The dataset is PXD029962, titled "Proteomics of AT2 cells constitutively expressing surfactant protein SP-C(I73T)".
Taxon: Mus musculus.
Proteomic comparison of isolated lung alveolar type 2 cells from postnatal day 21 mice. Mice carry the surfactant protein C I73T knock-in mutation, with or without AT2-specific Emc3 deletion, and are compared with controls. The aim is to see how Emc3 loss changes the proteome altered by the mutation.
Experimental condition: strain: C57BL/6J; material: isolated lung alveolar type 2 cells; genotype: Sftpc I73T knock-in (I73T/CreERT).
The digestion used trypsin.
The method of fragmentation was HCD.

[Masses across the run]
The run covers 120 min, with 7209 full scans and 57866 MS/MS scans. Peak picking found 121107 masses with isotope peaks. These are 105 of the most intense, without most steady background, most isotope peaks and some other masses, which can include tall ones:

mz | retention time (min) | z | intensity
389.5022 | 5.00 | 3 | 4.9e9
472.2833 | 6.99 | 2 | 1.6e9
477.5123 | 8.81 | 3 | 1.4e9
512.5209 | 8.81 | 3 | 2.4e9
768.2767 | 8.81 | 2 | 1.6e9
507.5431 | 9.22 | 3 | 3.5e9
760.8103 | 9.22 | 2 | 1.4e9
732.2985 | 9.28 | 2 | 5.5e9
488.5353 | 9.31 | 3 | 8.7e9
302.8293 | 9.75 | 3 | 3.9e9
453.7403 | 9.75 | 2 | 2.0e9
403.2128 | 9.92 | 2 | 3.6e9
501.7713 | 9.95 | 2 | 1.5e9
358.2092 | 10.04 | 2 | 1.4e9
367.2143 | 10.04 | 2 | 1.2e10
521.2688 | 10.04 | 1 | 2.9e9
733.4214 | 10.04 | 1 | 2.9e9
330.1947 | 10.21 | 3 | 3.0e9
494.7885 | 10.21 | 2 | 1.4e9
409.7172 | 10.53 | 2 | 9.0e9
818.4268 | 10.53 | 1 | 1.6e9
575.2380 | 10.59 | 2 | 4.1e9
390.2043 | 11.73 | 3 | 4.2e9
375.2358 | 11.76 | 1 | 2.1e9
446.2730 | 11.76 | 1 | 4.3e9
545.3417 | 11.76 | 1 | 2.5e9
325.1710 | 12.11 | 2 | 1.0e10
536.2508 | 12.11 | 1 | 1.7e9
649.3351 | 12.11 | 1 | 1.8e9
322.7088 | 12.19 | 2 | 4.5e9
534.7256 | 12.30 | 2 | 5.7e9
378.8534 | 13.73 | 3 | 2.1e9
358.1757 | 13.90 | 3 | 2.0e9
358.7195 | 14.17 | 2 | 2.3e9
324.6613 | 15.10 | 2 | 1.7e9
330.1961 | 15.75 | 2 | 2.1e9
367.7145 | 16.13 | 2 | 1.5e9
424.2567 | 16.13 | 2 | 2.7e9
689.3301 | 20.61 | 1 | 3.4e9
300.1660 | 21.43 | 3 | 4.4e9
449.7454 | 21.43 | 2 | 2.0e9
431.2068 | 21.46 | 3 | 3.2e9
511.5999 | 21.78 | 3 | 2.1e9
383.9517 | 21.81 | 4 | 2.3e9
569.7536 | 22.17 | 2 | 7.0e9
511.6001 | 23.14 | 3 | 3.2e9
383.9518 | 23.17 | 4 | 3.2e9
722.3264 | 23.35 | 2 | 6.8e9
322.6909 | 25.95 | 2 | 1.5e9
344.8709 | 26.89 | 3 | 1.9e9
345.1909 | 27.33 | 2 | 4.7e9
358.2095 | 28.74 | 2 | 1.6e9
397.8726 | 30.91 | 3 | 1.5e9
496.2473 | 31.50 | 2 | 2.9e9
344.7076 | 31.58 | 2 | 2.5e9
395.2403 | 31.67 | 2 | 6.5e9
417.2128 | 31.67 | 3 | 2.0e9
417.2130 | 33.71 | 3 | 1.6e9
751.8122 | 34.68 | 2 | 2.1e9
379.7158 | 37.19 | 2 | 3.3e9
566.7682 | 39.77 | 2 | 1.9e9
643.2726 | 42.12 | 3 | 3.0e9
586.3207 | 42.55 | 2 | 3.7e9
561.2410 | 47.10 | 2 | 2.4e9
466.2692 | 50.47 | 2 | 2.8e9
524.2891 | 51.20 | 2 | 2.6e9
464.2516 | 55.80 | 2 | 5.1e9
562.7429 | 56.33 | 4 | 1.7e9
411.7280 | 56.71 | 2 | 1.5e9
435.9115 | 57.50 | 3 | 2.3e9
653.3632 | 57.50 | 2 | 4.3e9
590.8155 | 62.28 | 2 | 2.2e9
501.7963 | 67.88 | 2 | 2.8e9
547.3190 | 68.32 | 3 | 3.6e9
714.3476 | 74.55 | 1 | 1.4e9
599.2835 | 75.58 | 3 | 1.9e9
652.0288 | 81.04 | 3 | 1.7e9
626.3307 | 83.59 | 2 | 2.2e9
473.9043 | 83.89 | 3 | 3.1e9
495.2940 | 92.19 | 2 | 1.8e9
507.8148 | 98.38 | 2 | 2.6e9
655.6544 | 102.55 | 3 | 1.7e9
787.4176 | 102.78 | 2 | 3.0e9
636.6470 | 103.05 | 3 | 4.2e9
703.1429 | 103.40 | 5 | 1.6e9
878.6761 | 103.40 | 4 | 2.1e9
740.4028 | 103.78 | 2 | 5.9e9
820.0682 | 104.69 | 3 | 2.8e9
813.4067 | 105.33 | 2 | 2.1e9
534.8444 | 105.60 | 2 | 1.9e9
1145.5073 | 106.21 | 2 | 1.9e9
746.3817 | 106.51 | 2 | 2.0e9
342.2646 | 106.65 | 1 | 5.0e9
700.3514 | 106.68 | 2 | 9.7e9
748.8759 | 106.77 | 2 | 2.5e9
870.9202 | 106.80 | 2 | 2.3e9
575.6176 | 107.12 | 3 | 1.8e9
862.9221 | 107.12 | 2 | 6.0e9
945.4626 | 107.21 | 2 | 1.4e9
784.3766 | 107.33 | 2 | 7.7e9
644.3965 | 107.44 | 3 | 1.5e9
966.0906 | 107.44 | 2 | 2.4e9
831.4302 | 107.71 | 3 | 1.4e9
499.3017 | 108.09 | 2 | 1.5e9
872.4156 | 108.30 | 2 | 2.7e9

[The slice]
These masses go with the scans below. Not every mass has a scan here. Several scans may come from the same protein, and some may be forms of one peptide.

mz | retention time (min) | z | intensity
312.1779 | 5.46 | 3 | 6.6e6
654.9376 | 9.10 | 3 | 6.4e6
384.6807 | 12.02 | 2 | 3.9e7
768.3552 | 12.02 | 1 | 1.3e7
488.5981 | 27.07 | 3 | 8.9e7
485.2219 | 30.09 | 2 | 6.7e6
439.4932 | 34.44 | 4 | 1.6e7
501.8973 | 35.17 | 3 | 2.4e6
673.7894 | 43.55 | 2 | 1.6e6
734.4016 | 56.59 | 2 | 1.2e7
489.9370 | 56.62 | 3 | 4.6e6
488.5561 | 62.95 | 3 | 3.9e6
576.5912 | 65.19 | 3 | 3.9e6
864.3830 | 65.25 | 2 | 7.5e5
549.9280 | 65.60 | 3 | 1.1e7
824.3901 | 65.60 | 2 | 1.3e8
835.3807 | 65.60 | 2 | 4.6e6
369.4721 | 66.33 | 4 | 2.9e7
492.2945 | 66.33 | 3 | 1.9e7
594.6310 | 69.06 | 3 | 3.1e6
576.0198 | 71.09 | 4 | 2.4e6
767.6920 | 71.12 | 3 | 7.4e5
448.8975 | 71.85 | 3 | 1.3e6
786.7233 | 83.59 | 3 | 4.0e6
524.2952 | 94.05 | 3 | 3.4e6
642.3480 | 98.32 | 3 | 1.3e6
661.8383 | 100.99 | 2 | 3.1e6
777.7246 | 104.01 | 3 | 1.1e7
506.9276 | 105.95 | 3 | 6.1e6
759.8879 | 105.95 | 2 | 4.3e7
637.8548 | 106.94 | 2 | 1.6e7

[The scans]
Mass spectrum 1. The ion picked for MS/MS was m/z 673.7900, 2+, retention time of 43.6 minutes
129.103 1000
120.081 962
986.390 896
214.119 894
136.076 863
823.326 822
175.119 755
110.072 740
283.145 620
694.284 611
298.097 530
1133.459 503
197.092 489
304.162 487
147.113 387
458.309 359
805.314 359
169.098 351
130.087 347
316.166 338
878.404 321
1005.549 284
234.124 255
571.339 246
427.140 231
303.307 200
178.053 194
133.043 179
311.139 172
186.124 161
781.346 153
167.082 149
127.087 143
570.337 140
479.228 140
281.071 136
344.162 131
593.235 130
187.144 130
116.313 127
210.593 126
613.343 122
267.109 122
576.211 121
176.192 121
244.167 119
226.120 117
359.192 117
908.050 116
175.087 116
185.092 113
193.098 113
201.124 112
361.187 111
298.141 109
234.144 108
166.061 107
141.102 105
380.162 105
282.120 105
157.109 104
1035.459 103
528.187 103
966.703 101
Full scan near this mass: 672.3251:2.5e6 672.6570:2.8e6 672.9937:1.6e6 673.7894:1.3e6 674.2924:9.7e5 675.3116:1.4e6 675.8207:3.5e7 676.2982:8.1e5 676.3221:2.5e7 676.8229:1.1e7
Assignment: VNFYETC[Carbamidomethyl]EER
Confidence: high
Assigned peaks: 120.08 Imm-F, 133.04 Imm-C(cam), 136.08 Imm-Y, 157.11 y(1)-H2O, 175.12 y(1), 186.12 a(2), 197.09 b(2)-NH3, 214.12 b(2), 283.15 FY-CO internal, 304.16 y(2), 311.14 FY internal, 344.16 b(3)-NH3, 361.19 b(3), 576.21 y(4)-NH3, 593.24 y(4), 694.28 y(5), 805.31 y(6)-H2O, 823.33 y(6), 986.39 y(7), 1133.46 y(8)

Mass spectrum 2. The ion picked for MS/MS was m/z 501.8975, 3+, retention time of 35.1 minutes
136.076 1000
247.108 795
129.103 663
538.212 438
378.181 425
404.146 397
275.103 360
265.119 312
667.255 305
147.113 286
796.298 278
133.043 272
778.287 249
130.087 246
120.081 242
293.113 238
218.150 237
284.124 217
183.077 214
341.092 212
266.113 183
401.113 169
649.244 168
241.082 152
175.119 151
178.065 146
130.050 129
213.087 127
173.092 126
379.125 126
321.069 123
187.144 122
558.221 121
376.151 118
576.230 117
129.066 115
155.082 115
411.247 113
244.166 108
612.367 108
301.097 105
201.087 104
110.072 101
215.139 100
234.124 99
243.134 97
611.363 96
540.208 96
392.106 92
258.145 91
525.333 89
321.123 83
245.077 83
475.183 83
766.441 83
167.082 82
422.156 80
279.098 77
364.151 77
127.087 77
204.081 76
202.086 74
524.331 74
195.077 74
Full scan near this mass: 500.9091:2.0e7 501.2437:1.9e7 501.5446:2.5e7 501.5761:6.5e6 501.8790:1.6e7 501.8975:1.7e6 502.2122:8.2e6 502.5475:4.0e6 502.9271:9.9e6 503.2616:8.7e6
Assignment: NFYDGPEKNYEK
Confidence: low
Assigned peaks: 120.08 Imm-F, 129.10 y(1)-H2O, 130.09 y(1)-NH3, 136.08 Imm-Y, 147.11 y(1), 234.12 a(2), 258.15 y(2)-H2O, 540.21 b(4)

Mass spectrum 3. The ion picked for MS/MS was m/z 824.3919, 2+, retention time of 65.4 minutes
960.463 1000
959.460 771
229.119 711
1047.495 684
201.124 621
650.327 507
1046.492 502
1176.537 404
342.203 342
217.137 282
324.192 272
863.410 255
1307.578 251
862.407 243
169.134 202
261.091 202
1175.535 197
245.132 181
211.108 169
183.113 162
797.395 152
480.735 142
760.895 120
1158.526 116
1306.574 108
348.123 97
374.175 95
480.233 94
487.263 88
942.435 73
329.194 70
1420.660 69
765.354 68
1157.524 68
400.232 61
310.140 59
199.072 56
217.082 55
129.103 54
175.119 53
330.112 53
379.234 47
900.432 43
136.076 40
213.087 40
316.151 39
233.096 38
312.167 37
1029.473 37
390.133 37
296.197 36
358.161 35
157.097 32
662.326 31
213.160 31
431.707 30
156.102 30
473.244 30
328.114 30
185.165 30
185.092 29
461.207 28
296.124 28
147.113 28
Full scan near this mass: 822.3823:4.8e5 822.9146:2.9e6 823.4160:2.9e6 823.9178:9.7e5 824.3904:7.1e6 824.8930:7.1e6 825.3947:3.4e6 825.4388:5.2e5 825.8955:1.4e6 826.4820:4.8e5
Assignment: EVLMESPPDYSAGPR
Confidence: high
Assigned peaks: 136.08 Imm-Y, 157.10 SP-CO internal, 175.12 y(1), 185.09 SP internal, 185.17 VL-CO internal, 199.07 ES-H2O internal, 201.12 a(2), 211.11 b(2)-H2O, 213.09 PD internal, 213.16 VL internal, 217.08 ES internal, 217.14 LM-CO internal, 229.12 b(2), 233.10 ME-CO internal, 245.13 LM internal, 261.09 ME internal, 310.14 PPD internal, 312.17 y(3)-NH3, 324.19 b(3)-H2O, 329.19 y(3), 330.11 MES-H2O internal, 342.20 b(3), 348.12 MES internal, 374.18 y(7)-H2O++, 400.23 y(4), 431.71 y(8)++, 461.21 LMES internal, 473.24 b(4), 480.23 y(9)++, 487.26 y(5), 650.33 y(6), 765.35 y(7), 862.41 y(8), 863.41 y(8) isotope, 942.44 y(9)-NH3, 959.46 y(9), 1029.47 y(10)-NH3, 1046.49 y(10), 1157.52 y(11)-H2O, 1175.54 y(11), 1306.57 y(12)

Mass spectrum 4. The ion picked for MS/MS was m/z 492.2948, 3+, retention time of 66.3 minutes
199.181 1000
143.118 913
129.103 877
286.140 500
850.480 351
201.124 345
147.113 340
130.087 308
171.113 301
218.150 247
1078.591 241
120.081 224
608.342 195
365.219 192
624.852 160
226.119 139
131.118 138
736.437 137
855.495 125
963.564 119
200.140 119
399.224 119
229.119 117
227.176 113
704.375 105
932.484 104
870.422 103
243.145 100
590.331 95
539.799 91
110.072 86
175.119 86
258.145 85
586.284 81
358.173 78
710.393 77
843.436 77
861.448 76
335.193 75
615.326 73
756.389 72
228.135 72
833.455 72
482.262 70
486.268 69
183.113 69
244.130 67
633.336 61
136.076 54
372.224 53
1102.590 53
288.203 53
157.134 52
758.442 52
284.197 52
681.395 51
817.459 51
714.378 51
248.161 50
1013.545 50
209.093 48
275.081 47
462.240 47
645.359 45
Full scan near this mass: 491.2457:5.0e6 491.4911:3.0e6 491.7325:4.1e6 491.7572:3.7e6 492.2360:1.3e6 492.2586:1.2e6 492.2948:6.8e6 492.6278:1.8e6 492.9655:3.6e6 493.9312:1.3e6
Assignment: IIGIDINKDKFAK
Confidence: fairly high
Assigned peaks: 120.08 Imm-F, 129.10 y(1)-H2O, 130.09 y(1)-NH3, 143.12 IG-CO internal, 147.11 y(1), 171.11 IG internal, 183.11 y(3)++, 199.18 a(2), 200.14 y(2)-H2O, 201.12 y(2)-NH3, 218.15 y(2), 227.18 b(2), 228.14 IN internal, 229.12 ID internal, 243.15 NK internal, 244.13 KD internal, 284.20 b(3), 286.14 GID internal, 358.17 NKD internal, 365.22 y(3), 372.22 KDK internal, 399.22 IGID internal, 486.27 NKDK internal, 539.80 y(9)++, 590.33 y(5)-H2O, 608.34 y(5), 624.85 y(11)++, 681.40 y(12)++, 736.44 y(6), 833.46 y(7)-NH3, 850.48 y(7), 963.56 y(8), 1078.59 y(9)

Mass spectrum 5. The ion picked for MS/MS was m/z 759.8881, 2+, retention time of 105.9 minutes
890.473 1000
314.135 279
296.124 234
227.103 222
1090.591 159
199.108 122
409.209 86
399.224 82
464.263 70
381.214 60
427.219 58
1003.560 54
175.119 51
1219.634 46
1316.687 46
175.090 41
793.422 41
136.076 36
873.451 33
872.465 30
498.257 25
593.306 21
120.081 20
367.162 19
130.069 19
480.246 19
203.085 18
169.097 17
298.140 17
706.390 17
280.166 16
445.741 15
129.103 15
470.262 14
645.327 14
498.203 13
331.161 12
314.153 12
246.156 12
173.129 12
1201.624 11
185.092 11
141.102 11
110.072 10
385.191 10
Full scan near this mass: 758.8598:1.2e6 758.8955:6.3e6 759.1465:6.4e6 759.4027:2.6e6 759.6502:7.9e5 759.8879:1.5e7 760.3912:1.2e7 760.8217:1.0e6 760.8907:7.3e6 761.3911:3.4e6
Assignment: MAPESIPSLEAFAR
Confidence: high
Assigned peaks: 120.08 Imm-F, 141.10 AP-CO internal, 169.10 AP internal, 175.09 a(2), 175.12 y(1), 185.09 PS internal, 199.11 PE-CO internal, 203.09 b(2), 227.10 PE internal, 246.16 y(2), 296.12 PES-H2O internal, 298.14 APE internal, 314.14 PES internal, 427.22 PESI internal, 445.74 y(8)++, 464.26 y(4), 498.20 b(5)-H2O, 498.26 PSLEA internal, 593.31 y(5), 645.33 PSLEAF internal, 706.39 y(6), 793.42 y(7), 872.47 y(8)-H2O, 873.45 y(8)-NH3, 890.47 y(8), 1003.56 y(9), 1090.59 y(10), 1201.62 y(11)-H2O, 1219.63 y(11), 1316.69 y(12)

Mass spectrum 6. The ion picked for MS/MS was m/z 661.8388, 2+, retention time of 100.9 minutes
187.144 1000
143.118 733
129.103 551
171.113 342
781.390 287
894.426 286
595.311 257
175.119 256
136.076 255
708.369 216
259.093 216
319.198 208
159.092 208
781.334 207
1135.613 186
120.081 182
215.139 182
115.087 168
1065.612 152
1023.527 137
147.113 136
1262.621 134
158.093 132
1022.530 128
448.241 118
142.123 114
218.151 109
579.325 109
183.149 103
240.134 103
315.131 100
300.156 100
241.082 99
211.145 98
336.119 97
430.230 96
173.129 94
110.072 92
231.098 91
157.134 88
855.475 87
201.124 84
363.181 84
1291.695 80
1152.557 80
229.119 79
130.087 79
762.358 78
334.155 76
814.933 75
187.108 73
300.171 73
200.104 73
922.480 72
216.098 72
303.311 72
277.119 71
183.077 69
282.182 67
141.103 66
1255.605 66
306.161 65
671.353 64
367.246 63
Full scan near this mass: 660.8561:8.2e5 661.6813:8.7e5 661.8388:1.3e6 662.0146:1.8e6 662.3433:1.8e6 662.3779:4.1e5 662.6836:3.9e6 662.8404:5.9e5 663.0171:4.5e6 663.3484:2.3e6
Assignment: AVEEIWFETAK
Confidence: high
Assigned peaks: 120.08 Imm-F, 129.10 y(1)-H2O, 130.09 y(1)-NH3, 143.12 a(2), 147.11 y(1), 159.09 Imm-W, 171.11 b(2), 201.12 y(2)-NH3, 218.15 y(2), 300.16 b(3), 319.20 y(3), 430.23 y(4)-H2O, 448.24 y(4), 595.31 y(5), 781.39 y(6), 1152.56 y(9)

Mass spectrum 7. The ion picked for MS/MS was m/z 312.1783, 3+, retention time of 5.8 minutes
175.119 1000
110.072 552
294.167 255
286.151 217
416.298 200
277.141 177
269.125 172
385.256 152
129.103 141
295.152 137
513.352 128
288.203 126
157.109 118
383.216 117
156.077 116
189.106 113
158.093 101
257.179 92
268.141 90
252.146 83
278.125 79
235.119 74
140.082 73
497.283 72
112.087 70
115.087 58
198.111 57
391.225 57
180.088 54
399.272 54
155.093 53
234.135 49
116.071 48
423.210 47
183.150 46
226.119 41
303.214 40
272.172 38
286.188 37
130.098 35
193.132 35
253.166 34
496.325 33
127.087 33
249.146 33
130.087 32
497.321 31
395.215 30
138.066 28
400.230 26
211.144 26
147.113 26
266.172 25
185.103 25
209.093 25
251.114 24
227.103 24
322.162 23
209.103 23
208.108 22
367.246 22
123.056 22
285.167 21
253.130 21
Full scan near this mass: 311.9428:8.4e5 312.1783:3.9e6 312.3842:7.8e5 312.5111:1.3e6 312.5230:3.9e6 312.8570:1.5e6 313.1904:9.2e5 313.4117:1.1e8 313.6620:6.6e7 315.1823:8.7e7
Assignment: RHTLGGHR as its M+1 isotope
Confidence: very low
Could also be: RQFQSLR (very low)
More than one sequence is compatible with the scan.
Assigned peaks (best match): 110.07 Imm-H, 112.09 Imm-R-NH3, 157.11 y(1)-H2O, 158.09 y(1)-NH3, 175.12 y(1), 185.10 y(3)++, 189.11 b(3)-H2O++, 198.11 b(3)++, 266.17 a(2), 277.14 b(2)-NH3, 294.17 b(2), 295.15 y(2)-NH3, 395.22 b(3)

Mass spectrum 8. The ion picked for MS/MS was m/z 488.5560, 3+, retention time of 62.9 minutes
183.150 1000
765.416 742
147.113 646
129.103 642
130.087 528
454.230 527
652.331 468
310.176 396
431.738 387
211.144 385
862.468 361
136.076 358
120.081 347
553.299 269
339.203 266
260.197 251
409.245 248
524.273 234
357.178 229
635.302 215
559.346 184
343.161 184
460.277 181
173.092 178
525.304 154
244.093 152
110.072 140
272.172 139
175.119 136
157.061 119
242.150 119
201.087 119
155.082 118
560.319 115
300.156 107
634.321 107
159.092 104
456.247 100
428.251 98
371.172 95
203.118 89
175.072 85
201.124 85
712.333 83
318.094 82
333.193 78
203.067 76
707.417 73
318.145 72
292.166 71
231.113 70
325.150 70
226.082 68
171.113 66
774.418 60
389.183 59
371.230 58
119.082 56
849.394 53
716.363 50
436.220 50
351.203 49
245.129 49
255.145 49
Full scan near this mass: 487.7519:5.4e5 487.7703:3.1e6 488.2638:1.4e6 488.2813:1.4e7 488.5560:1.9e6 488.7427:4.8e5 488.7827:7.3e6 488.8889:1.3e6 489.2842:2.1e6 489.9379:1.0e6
Assignment: AEGDIEHMTEGFK
Confidence: fairly high
Assigned peaks: 110.07 Imm-H, 120.08 Imm-F, 129.10 y(1)-H2O, 130.09 y(1)-NH3, 147.11 y(1), 173.09 a(2), 201.09 b(2), 333.19 y(3)-H2O, 351.20 y(3), 712.33 y(6), 849.39 y(7)

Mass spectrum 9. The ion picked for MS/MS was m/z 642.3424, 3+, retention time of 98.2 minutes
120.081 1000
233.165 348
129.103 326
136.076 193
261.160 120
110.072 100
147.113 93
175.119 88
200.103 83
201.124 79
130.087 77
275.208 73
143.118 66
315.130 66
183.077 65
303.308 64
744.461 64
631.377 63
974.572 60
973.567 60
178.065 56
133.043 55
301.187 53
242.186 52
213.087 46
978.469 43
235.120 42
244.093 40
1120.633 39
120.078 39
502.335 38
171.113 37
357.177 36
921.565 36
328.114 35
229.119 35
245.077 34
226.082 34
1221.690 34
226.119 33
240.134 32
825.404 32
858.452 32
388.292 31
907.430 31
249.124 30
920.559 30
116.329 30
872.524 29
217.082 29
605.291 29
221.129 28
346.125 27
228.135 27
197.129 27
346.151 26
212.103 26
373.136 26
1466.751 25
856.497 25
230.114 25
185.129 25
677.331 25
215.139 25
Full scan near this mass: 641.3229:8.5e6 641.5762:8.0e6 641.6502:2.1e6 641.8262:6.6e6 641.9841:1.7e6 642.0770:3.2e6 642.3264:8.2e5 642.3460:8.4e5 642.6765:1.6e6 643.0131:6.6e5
Assignment: FLAQDETFTQLENLKK
Confidence: high
Assigned peaks: 120.08 Imm-F, 129.10 y(1)-H2O, 130.09 y(1)-NH3, 147.11 y(1), 185.13 LA internal, 200.10 AQ internal, 212.10 TQ-H2O internal, 217.08 DE-CO internal, 221.13 TF-CO internal, 228.14 NL internal, 230.11 TQ internal, 233.17 a(2), 242.19 LK internal, 244.09 QD internal, 245.08 DE internal, 249.12 TF internal, 261.16 b(2), 275.21 y(2), 315.13 AQD internal, 328.11 DET-H2O internal, 346.13 DET internal, 357.18 LEN internal, 373.14 QDE internal, 388.29 y(3), 502.34 y(4), 631.38 y(5), 744.46 y(6), 872.52 y(7), 973.57 y(8), 974.57 y(8) isotope, 1120.63 y(9), 1221.69 y(10)

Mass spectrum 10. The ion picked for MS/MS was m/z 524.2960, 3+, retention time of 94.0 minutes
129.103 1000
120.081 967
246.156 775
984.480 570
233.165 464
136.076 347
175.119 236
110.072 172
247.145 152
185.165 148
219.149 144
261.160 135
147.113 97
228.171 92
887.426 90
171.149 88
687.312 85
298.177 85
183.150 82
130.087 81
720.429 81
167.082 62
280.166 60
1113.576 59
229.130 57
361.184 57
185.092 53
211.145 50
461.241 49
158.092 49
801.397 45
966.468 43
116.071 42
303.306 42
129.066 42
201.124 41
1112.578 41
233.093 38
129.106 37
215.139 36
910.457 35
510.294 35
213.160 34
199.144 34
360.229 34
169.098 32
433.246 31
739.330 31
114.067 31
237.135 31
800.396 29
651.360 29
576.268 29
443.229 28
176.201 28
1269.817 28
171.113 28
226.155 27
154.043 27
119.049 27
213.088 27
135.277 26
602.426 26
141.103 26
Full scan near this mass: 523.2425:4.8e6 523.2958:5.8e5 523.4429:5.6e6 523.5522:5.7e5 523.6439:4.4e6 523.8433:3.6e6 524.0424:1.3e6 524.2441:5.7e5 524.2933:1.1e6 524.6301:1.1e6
Assignment: LFVVKPSLYYDAR
Confidence: high
Assigned peaks: 120.08 Imm-F, 136.08 Imm-Y, 158.09 y(1)-NH3, 167.08 PS-H2O internal, 171.15 VV-CO internal, 175.12 y(1), 185.09 PS internal, 199.14 VV internal, 201.12 SL internal, 219.15 FV-CO internal, 226.16 KP internal, 228.17 VK internal, 229.13 y(2)-NH3, 233.17 a(2), 246.16 y(2), 247.15 FV internal, 261.16 b(2), 280.17 PSL-H2O internal, 298.18 PSL internal, 360.23 b(3), 361.18 y(3), 461.24 PSLY internal, 687.31 y(5), 739.33 PSLYYD internal, 800.40 y(6), 887.43 y(7), 966.47 y(8)-H2O, 984.48 y(8), 1112.58 y(9)

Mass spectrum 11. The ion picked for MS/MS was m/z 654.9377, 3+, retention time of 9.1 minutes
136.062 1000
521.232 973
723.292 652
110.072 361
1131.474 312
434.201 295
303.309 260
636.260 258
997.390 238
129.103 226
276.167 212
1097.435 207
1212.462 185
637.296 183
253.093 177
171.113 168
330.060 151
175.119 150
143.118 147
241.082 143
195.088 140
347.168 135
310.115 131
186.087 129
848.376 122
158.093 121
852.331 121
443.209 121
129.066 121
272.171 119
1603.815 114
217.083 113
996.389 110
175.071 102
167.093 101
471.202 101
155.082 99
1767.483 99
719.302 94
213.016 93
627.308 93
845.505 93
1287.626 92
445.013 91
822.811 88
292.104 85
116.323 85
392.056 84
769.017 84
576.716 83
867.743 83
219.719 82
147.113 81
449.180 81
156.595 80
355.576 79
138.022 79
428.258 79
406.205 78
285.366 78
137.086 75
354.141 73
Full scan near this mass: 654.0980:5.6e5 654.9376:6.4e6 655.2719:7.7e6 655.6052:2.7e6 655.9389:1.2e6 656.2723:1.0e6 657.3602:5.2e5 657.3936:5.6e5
Assignment: LGQEEGHDTGSESDSSGRD
Confidence: high
Assigned peaks: 110.07 Imm-H, 143.12 a(2), 171.11 b(2), 310.12 GHD internal, 347.17 y(3), 354.14 HDT internal, 434.20 y(4), 521.23 y(5), 636.26 y(6), 723.29 y(7), 852.33 y(8), 996.39 y(10), 1097.44 y(11), 1212.46 y(12)

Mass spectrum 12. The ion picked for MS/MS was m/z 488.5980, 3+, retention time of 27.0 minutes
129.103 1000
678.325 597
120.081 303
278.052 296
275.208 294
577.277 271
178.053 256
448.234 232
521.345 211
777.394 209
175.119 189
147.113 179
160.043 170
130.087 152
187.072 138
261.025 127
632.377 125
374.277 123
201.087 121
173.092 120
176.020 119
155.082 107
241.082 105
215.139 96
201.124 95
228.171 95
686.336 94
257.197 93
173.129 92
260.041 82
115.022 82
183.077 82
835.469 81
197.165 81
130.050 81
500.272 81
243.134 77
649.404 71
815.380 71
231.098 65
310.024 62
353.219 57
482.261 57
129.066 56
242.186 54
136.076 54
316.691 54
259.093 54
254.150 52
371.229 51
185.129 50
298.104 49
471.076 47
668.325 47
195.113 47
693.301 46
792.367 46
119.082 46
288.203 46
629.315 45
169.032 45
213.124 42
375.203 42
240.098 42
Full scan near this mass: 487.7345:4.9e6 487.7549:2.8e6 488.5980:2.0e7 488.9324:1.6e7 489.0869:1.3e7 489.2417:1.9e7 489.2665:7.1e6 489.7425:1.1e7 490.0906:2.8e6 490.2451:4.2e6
Assignment: KLEEEGEQFVKK
Confidence: high
Assigned peaks: 120.08 Imm-F, 129.10 y(1)-H2O, 130.09 y(1)-NH3, 147.11 y(1), 242.19 b(2), 257.20 y(2)-H2O, 275.21 y(2), 316.69 y(5)-NH3++, 353.22 b(3)-H2O, 371.23 b(3), 374.28 y(3), 375.20 QFV internal, 482.26 b(4)-H2O, 500.27 b(4), 521.35 y(4), 629.32 b(5), 632.38 y(5)-NH3, 649.40 y(5), 668.33 b(6)-H2O, 686.34 b(6), 815.38 b(7), 835.47 y(7)

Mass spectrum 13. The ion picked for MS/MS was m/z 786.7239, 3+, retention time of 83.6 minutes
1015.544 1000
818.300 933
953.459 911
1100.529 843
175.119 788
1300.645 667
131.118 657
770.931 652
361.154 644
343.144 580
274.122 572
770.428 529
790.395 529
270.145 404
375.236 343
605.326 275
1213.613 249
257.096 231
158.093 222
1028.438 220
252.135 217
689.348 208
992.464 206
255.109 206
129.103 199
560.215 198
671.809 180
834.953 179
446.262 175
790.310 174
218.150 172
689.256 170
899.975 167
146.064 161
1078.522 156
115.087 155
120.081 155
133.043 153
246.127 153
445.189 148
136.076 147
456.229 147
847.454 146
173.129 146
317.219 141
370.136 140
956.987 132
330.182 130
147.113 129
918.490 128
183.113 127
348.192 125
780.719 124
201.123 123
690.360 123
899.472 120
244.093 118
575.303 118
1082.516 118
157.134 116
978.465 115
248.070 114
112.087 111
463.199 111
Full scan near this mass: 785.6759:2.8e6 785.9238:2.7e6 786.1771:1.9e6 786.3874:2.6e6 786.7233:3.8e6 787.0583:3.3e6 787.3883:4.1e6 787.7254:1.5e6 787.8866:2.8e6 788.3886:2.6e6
Assignment: [Carbamyl]-MDRDEEPLSARPALETESLR
Confidence: medium
Assigned peaks: 112.09 Imm-R-NH3, 158.09 y(1)-NH3, 175.12 y(1), 375.24 y(3), 605.33 y(5), 690.36 y(18)+++, 770.43 y(14)++, 770.93 y(14)++ isotope, 780.72 precursor-H2O+++, 834.95 y(15)++, 847.45 y(7), 899.47 y(16)++, 899.98 y(16)++ isotope, 918.49 y(8), 956.99 y(17)++, 992.46 b(17)++, 1015.54 y(9)

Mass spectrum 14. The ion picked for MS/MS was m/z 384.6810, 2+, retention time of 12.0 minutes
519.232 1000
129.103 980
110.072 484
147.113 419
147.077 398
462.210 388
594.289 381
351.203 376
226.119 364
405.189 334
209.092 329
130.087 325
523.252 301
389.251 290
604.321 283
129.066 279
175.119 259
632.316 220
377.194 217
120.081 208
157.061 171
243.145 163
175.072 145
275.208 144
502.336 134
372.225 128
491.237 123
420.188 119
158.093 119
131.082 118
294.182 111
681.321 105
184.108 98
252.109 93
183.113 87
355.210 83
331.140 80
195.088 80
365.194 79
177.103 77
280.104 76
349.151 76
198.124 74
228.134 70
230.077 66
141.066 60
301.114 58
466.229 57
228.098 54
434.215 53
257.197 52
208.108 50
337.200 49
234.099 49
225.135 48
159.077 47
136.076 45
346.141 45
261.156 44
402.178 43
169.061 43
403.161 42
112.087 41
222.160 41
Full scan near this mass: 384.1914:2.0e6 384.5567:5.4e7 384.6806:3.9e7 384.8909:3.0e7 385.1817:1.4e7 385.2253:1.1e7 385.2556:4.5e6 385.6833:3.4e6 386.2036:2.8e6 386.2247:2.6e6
Assignment: SSAGDGFK
Confidence: high
Assigned peaks: 120.08 Imm-F, 129.10 y(1)-H2O, 130.09 y(1)-NH3, 147.08 a(2), 147.11 y(1), 157.06 b(2)-H2O, 175.07 b(2), 228.10 b(3)-H2O, 230.08 GDG internal, 294.18 y(2), 301.11 AGDG internal, 351.20 y(3), 466.23 y(4), 523.25 y(5), 594.29 y(6), 681.32 y(7)

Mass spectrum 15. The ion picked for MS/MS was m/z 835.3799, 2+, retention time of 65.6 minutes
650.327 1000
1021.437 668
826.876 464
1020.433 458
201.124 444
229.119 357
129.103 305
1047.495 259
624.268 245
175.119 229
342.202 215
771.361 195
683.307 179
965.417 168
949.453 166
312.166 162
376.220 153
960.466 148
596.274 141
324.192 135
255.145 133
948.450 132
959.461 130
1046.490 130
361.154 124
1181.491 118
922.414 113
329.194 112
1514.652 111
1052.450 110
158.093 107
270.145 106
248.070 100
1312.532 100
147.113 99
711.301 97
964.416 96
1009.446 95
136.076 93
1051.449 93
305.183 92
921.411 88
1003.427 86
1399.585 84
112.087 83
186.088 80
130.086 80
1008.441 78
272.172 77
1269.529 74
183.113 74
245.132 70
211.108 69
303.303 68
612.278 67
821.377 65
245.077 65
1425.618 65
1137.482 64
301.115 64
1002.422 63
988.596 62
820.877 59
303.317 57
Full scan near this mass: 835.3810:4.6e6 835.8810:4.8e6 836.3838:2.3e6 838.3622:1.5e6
Against scan 3, this peptide measures about 21.98 Da heavier. Recurring here: that scan's b(2), b(3), y(1), y(3), y(6), y(9) and y(10).
Assignment: EVLMESPPDYSAGPR and a sodium ion in place of a proton (+21.982 Da), position not fixed by the fragments
Confidence: fairly high
Assigned peaks: 112.09 Imm-R-NH3, 136.08 Imm-Y, 158.09 y(1)-NH3, 175.12 y(1), 201.12 a(2), 211.11 b(2)-H2O, 229.12 b(2), 245.13 LM internal, 255.15 y(2)-NH3, 272.17 y(2), 312.17 y(3)-NH3, 324.19 b(3)-H2O, 329.19 y(3), 342.20 b(3), 596.27 a(5), 624.27 b(5), 650.33 y(6), 683.31 a(6), 711.30 b(6), 959.46 y(9), 960.47 y(9) isotope, 1002.42 b(9)-H2O, 1020.43 b(9), 1046.49 y(10)

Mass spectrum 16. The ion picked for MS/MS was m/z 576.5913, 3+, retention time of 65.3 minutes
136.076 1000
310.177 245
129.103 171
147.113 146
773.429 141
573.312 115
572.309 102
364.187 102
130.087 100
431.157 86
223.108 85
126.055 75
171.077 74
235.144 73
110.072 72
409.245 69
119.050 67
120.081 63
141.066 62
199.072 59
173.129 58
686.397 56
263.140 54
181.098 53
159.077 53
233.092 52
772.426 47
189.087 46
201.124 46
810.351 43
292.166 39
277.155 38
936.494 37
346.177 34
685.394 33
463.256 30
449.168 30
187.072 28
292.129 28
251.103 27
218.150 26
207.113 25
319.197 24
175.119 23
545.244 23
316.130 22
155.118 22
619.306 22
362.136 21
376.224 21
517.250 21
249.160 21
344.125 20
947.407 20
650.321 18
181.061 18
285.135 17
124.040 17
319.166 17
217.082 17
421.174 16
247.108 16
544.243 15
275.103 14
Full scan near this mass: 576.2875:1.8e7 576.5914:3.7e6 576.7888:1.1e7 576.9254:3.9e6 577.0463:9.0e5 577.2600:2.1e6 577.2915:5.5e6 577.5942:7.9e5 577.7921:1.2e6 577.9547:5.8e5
Assignment: GEYQGVFHC[Carbamidomethyl]AMETAK
Confidence: high
Assigned peaks: 110.07 Imm-H, 120.08 Imm-F, 129.10 y(1)-H2O, 130.09 y(1)-NH3, 136.08 Imm-Y, 147.11 y(1), 159.08 a(2), 187.07 b(2), 201.12 y(2)-NH3, 218.15 y(2), 319.20 y(3), 344.13 MET-H2O internal, 362.14 MET internal, 421.17 EYQ internal, 650.32 y(6), 810.35 y(7), 947.41 y(8)
Probable second peptide in the scan: ESYSIYVYK, charge 2, m/z 576.29; its peaks: 217.08 b(2), 310.18 y(2), 409.25 y(3), 572.31 y(4), 685.39 y(5), 772.43 y(6)

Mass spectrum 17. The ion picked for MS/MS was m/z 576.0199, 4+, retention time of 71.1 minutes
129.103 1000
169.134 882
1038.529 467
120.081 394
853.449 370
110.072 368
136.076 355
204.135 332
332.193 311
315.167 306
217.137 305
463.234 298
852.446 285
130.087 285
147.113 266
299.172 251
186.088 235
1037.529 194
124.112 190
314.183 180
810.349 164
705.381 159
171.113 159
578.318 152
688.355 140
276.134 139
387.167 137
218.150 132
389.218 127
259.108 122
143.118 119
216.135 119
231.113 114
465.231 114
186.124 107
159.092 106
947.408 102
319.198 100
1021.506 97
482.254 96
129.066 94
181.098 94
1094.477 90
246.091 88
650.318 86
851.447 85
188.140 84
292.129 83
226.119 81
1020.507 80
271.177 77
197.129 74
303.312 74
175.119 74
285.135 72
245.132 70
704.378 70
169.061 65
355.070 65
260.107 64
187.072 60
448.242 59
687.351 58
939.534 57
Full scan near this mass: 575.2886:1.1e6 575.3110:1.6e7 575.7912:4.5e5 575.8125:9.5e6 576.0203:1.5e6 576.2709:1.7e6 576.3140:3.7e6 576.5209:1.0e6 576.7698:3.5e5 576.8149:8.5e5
Against scan 16, the neutral mass is about 573.30 Da heavier. Shared peaks include that scan's y(1), y(2), y(3), y(6), y(7) and y(8).
Assignment: LMNSKGEYQGVFHC[Carbamidomethyl]AMETAK
Confidence: fairly high
Assigned peaks: 110.07 Imm-H, 120.08 Imm-F, 129.10 y(1)-H2O, 130.09 y(1)-NH3, 136.08 Imm-Y, 147.11 y(1), 217.14 a(2), 218.15 y(2), 245.13 b(2), 315.17 KGE internal, 319.20 y(3), 448.24 y(4), 650.32 y(6), 810.35 y(7), 947.41 y(8), 1094.48 y(9)
Probable second peptide in the scan: IGQFQLMQGK, charge 2, m/z 575.31; its peaks: 171.11 b(2), 204.14 y(2), 299.17 b(3), 332.19 y(3), 463.23 y(4), 704.38 y(6), 851.45 y(7)

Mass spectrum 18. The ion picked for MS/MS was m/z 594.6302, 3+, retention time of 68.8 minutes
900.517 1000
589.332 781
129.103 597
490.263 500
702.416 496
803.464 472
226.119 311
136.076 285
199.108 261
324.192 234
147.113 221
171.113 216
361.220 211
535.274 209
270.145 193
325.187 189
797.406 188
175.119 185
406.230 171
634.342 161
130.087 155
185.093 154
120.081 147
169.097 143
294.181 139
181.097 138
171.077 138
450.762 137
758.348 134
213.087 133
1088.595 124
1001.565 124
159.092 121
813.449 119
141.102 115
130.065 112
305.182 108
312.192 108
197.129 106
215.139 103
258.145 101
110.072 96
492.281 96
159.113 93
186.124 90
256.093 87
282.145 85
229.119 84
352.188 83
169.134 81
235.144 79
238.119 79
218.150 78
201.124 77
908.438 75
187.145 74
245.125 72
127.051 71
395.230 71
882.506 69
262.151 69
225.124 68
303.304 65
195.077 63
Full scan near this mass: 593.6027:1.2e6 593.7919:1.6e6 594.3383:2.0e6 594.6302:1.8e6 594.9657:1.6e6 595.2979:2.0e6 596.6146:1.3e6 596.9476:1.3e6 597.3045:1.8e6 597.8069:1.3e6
Assignment: GKAEEWGVQYVETSAK
Confidence: high
Assigned peaks: 129.10 y(1)-H2O, 130.09 y(1)-NH3, 136.08 Imm-Y, 147.11 y(1), 159.09 Imm-W, 169.10 b(2)-NH3, 185.09 b(4)-NH3++, 186.12 b(2), 201.12 y(2)-NH3, 218.15 y(2), 305.18 y(3), 406.23 y(4), 535.27 y(5), 634.34 y(6), 758.35 b(7), 797.41 y(7), 908.44 y(8)-NH3

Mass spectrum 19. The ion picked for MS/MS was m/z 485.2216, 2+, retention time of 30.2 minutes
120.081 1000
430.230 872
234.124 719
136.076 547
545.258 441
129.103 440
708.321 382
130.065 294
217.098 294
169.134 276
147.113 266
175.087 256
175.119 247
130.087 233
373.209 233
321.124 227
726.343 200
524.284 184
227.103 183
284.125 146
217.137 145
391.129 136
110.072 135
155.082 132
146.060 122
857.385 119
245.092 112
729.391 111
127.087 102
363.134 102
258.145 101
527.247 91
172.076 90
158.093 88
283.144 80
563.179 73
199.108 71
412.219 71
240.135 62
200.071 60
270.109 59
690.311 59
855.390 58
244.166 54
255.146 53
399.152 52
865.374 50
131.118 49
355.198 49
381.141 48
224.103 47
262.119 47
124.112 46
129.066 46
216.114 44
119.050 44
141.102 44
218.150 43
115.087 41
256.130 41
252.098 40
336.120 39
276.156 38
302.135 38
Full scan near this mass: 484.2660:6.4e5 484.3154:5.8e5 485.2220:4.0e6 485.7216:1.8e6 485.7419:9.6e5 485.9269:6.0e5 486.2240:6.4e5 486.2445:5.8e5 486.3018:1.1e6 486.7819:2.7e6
Assignment: NFYDGPEK
Confidence: high
Assigned peaks: 120.08 Imm-F, 127.09 GP-CO internal, 129.10 y(1)-H2O, 130.09 y(1)-NH3, 136.08 Imm-Y, 147.11 y(1), 155.08 GP internal, 199.11 PE-CO internal, 227.10 PE internal, 234.12 a(2), 245.09 b(2)-NH3, 258.15 y(2)-H2O, 262.12 b(2), 270.11 DGP internal, 276.16 y(2), 284.13 GPE internal, 336.12 YDG internal, 355.20 y(3)-H2O, 373.21 y(3), 399.15 DGPE internal, 412.22 y(4)-H2O, 430.23 y(4), 527.25 y(5)-H2O, 545.26 y(5), 690.31 y(6)-H2O, 708.32 y(6), 855.39 y(7)

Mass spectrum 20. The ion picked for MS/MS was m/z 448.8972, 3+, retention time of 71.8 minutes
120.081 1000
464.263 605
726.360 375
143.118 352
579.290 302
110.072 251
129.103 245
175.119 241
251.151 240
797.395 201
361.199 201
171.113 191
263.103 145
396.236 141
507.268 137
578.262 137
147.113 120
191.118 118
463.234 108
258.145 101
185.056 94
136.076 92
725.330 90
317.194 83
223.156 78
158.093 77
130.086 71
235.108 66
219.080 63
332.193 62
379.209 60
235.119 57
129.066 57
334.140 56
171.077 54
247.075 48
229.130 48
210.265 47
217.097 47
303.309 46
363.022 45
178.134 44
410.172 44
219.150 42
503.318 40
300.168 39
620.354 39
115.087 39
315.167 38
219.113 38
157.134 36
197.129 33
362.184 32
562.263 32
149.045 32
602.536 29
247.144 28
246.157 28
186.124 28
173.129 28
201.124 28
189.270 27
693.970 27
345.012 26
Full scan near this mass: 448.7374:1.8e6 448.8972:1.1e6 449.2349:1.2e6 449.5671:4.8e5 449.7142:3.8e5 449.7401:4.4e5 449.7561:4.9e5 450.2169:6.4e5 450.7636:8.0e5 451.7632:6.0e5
Assignment: HLQQLFDMGQK
Confidence: high
Assigned peaks: 110.07 Imm-H, 120.08 Imm-F, 129.10 y(1)-H2O, 130.09 y(1)-NH3, 147.11 y(1), 223.16 a(2), 251.15 b(2), 258.15 y(2)-NH3, 315.17 y(3)-NH3, 332.19 y(3), 361.20 b(3)-H2O, 362.18 b(3)-NH3, 379.21 b(3), 463.23 y(4), 507.27 b(4), 578.26 y(5), 620.35 b(5), 725.33 y(6)
Probable second peptide in the scan: VAFDFAAR, charge 2, m/z 448.74; its peaks: 171.11 b(2), 175.12 y(1), 246.16 y(2), 317.19 y(3), 464.26 y(4), 579.29 y(5), 726.36 y(6), 797.40 y(7)

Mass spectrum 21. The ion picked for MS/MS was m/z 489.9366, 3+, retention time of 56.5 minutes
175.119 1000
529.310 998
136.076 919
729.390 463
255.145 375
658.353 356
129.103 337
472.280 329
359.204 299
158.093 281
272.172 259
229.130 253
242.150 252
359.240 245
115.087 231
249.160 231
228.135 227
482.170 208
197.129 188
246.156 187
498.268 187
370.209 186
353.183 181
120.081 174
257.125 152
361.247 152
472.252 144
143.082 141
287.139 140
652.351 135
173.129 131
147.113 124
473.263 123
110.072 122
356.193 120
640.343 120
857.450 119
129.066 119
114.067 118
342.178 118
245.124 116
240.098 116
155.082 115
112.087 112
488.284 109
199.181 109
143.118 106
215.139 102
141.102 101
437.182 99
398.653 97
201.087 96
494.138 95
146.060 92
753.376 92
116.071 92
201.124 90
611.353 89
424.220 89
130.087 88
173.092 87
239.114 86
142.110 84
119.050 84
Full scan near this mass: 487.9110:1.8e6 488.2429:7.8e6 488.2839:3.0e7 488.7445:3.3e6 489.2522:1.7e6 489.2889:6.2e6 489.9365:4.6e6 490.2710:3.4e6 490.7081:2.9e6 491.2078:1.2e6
Assignment: AAVQQLQAEGLSPR
Confidence: high
Assigned peaks: 112.09 Imm-R-NH3, 115.09 a(2), 143.08 b(2), 158.09 y(1)-NH3, 173.09 AE-CO internal, 173.13 LS-CO internal, 175.12 y(1), 201.09 AE internal, 201.12 LS internal, 228.14 y(4)-NH3++, 229.13 QQ-CO internal, 242.15 b(3), 255.15 y(2)-NH3, 257.13 QQ internal, 272.17 y(2), 342.18 y(3)-NH3, 353.18 b(4)-NH3, 356.19 y(7)-H2O++, 359.20 y(3), 370.21 b(4), 498.27 b(5), 529.31 y(5), 611.35 b(6), 640.34 y(6)-H2O, 658.35 y(6), 729.39 y(7), 857.45 y(8)

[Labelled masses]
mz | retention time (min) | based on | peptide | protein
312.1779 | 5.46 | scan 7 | RHTLGGHR as its M+1 isotope (only a guess) | Arhgap21, if the peptide is right
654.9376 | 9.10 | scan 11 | LGQEEGHDTGSESDSSGRD | Sftpc
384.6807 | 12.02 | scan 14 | SSAGDGFK | Scp2
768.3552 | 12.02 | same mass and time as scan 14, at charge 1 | SSAGDGFK | Scp2
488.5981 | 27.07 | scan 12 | KLEEEGEQFVKK | Scp2
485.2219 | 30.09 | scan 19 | NFYDGPEK | Ndufb5
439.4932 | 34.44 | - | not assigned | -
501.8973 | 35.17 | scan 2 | NFYDGPEKNYEK (uncertain) | Ndufb5, if the peptide is right
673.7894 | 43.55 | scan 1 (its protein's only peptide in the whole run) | VNFYETC[Carbamidomethyl]EER | C5 (rests on one peptide)
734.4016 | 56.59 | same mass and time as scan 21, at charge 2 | AAVQQLQAEGLSPR | Cbr3
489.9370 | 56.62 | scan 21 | AAVQQLQAEGLSPR | Cbr3
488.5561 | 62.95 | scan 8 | AEGDIEHMTEGFK | Atxn10
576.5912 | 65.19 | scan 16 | GEYQGVFHC[Carbamidomethyl]AMETAK | Slc25a10
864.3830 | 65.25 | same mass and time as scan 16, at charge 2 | GEYQGVFHC[Carbamidomethyl]AMETAK | Slc25a10
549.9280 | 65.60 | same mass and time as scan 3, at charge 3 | EVLMESPPDYSAGPR | Sftpc
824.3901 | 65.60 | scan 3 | EVLMESPPDYSAGPR | Sftpc
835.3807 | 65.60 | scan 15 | EVLMESPPDYSAGPR, carrying a sodium ion in place of a proton (+21.982 Da) at an undetermined site | Sftpc
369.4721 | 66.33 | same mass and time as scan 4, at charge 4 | IIGIDINKDKFAK | Adh5
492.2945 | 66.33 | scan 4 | IIGIDINKDKFAK | Adh5
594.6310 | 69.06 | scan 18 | GKAEEWGVQYVETSAK | Ralb
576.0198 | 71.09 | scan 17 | LMNSKGEYQGVFHC[Carbamidomethyl]AMETAK | Slc25a10
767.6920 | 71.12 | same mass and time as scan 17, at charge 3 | LMNSKGEYQGVFHC[Carbamidomethyl]AMETAK | Slc25a10
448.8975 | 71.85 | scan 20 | HLQQLFDMGQK | Hykk
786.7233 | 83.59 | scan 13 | [Carbamyl]-MDRDEEPLSARPALETESLR (uncertain) | Selenos, if the peptide is right
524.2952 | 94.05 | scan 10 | LFVVKPSLYYDAR | Ndufb5
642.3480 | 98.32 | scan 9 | FLAQDETFTQLENLKK | ODAD3
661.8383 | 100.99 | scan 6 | AVEEIWFETAK | Hykk
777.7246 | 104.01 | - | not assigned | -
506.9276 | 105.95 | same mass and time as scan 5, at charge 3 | MAPESIPSLEAFAR | Sftpc
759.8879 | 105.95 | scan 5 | MAPESIPSLEAFAR | Sftpc
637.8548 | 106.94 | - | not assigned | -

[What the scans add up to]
- Scans 3, 5, 11 and 15: 3 peptides of Surfactant protein C (Sftpc, P21841). These scans cover residues 7-21, 126-139 and 155-173 of its 193 residues.
- Scans 6 and 20: 2 peptides of Hydroxylysine kinase (Hykk, Q5U5V2). These scans cover residues 347-368 of its 376 residues.
- Scans 10 and 19: 2 peptides of NADH dehydrogenase [ubiquinone] 1 beta subcomplex subunit 5, mitochondrial (Ndufb5, Q9CQH3). These scans cover residues 54-66 and 124-131 of its 189 residues. Scan 2 may belong here too.
- Scans 12 and 14: 2 peptides of Sterol carrier protein 2 (Scp2, P32020). These scans cover residues 425-432 and 443-454 of its 547 residues.
- Scans 16 and 17: 2 peptides of Mitochondrial dicarboxylate carrier (Slc25a10, Q9QZD8). These scans cover residues 226-245 of its 287 residues.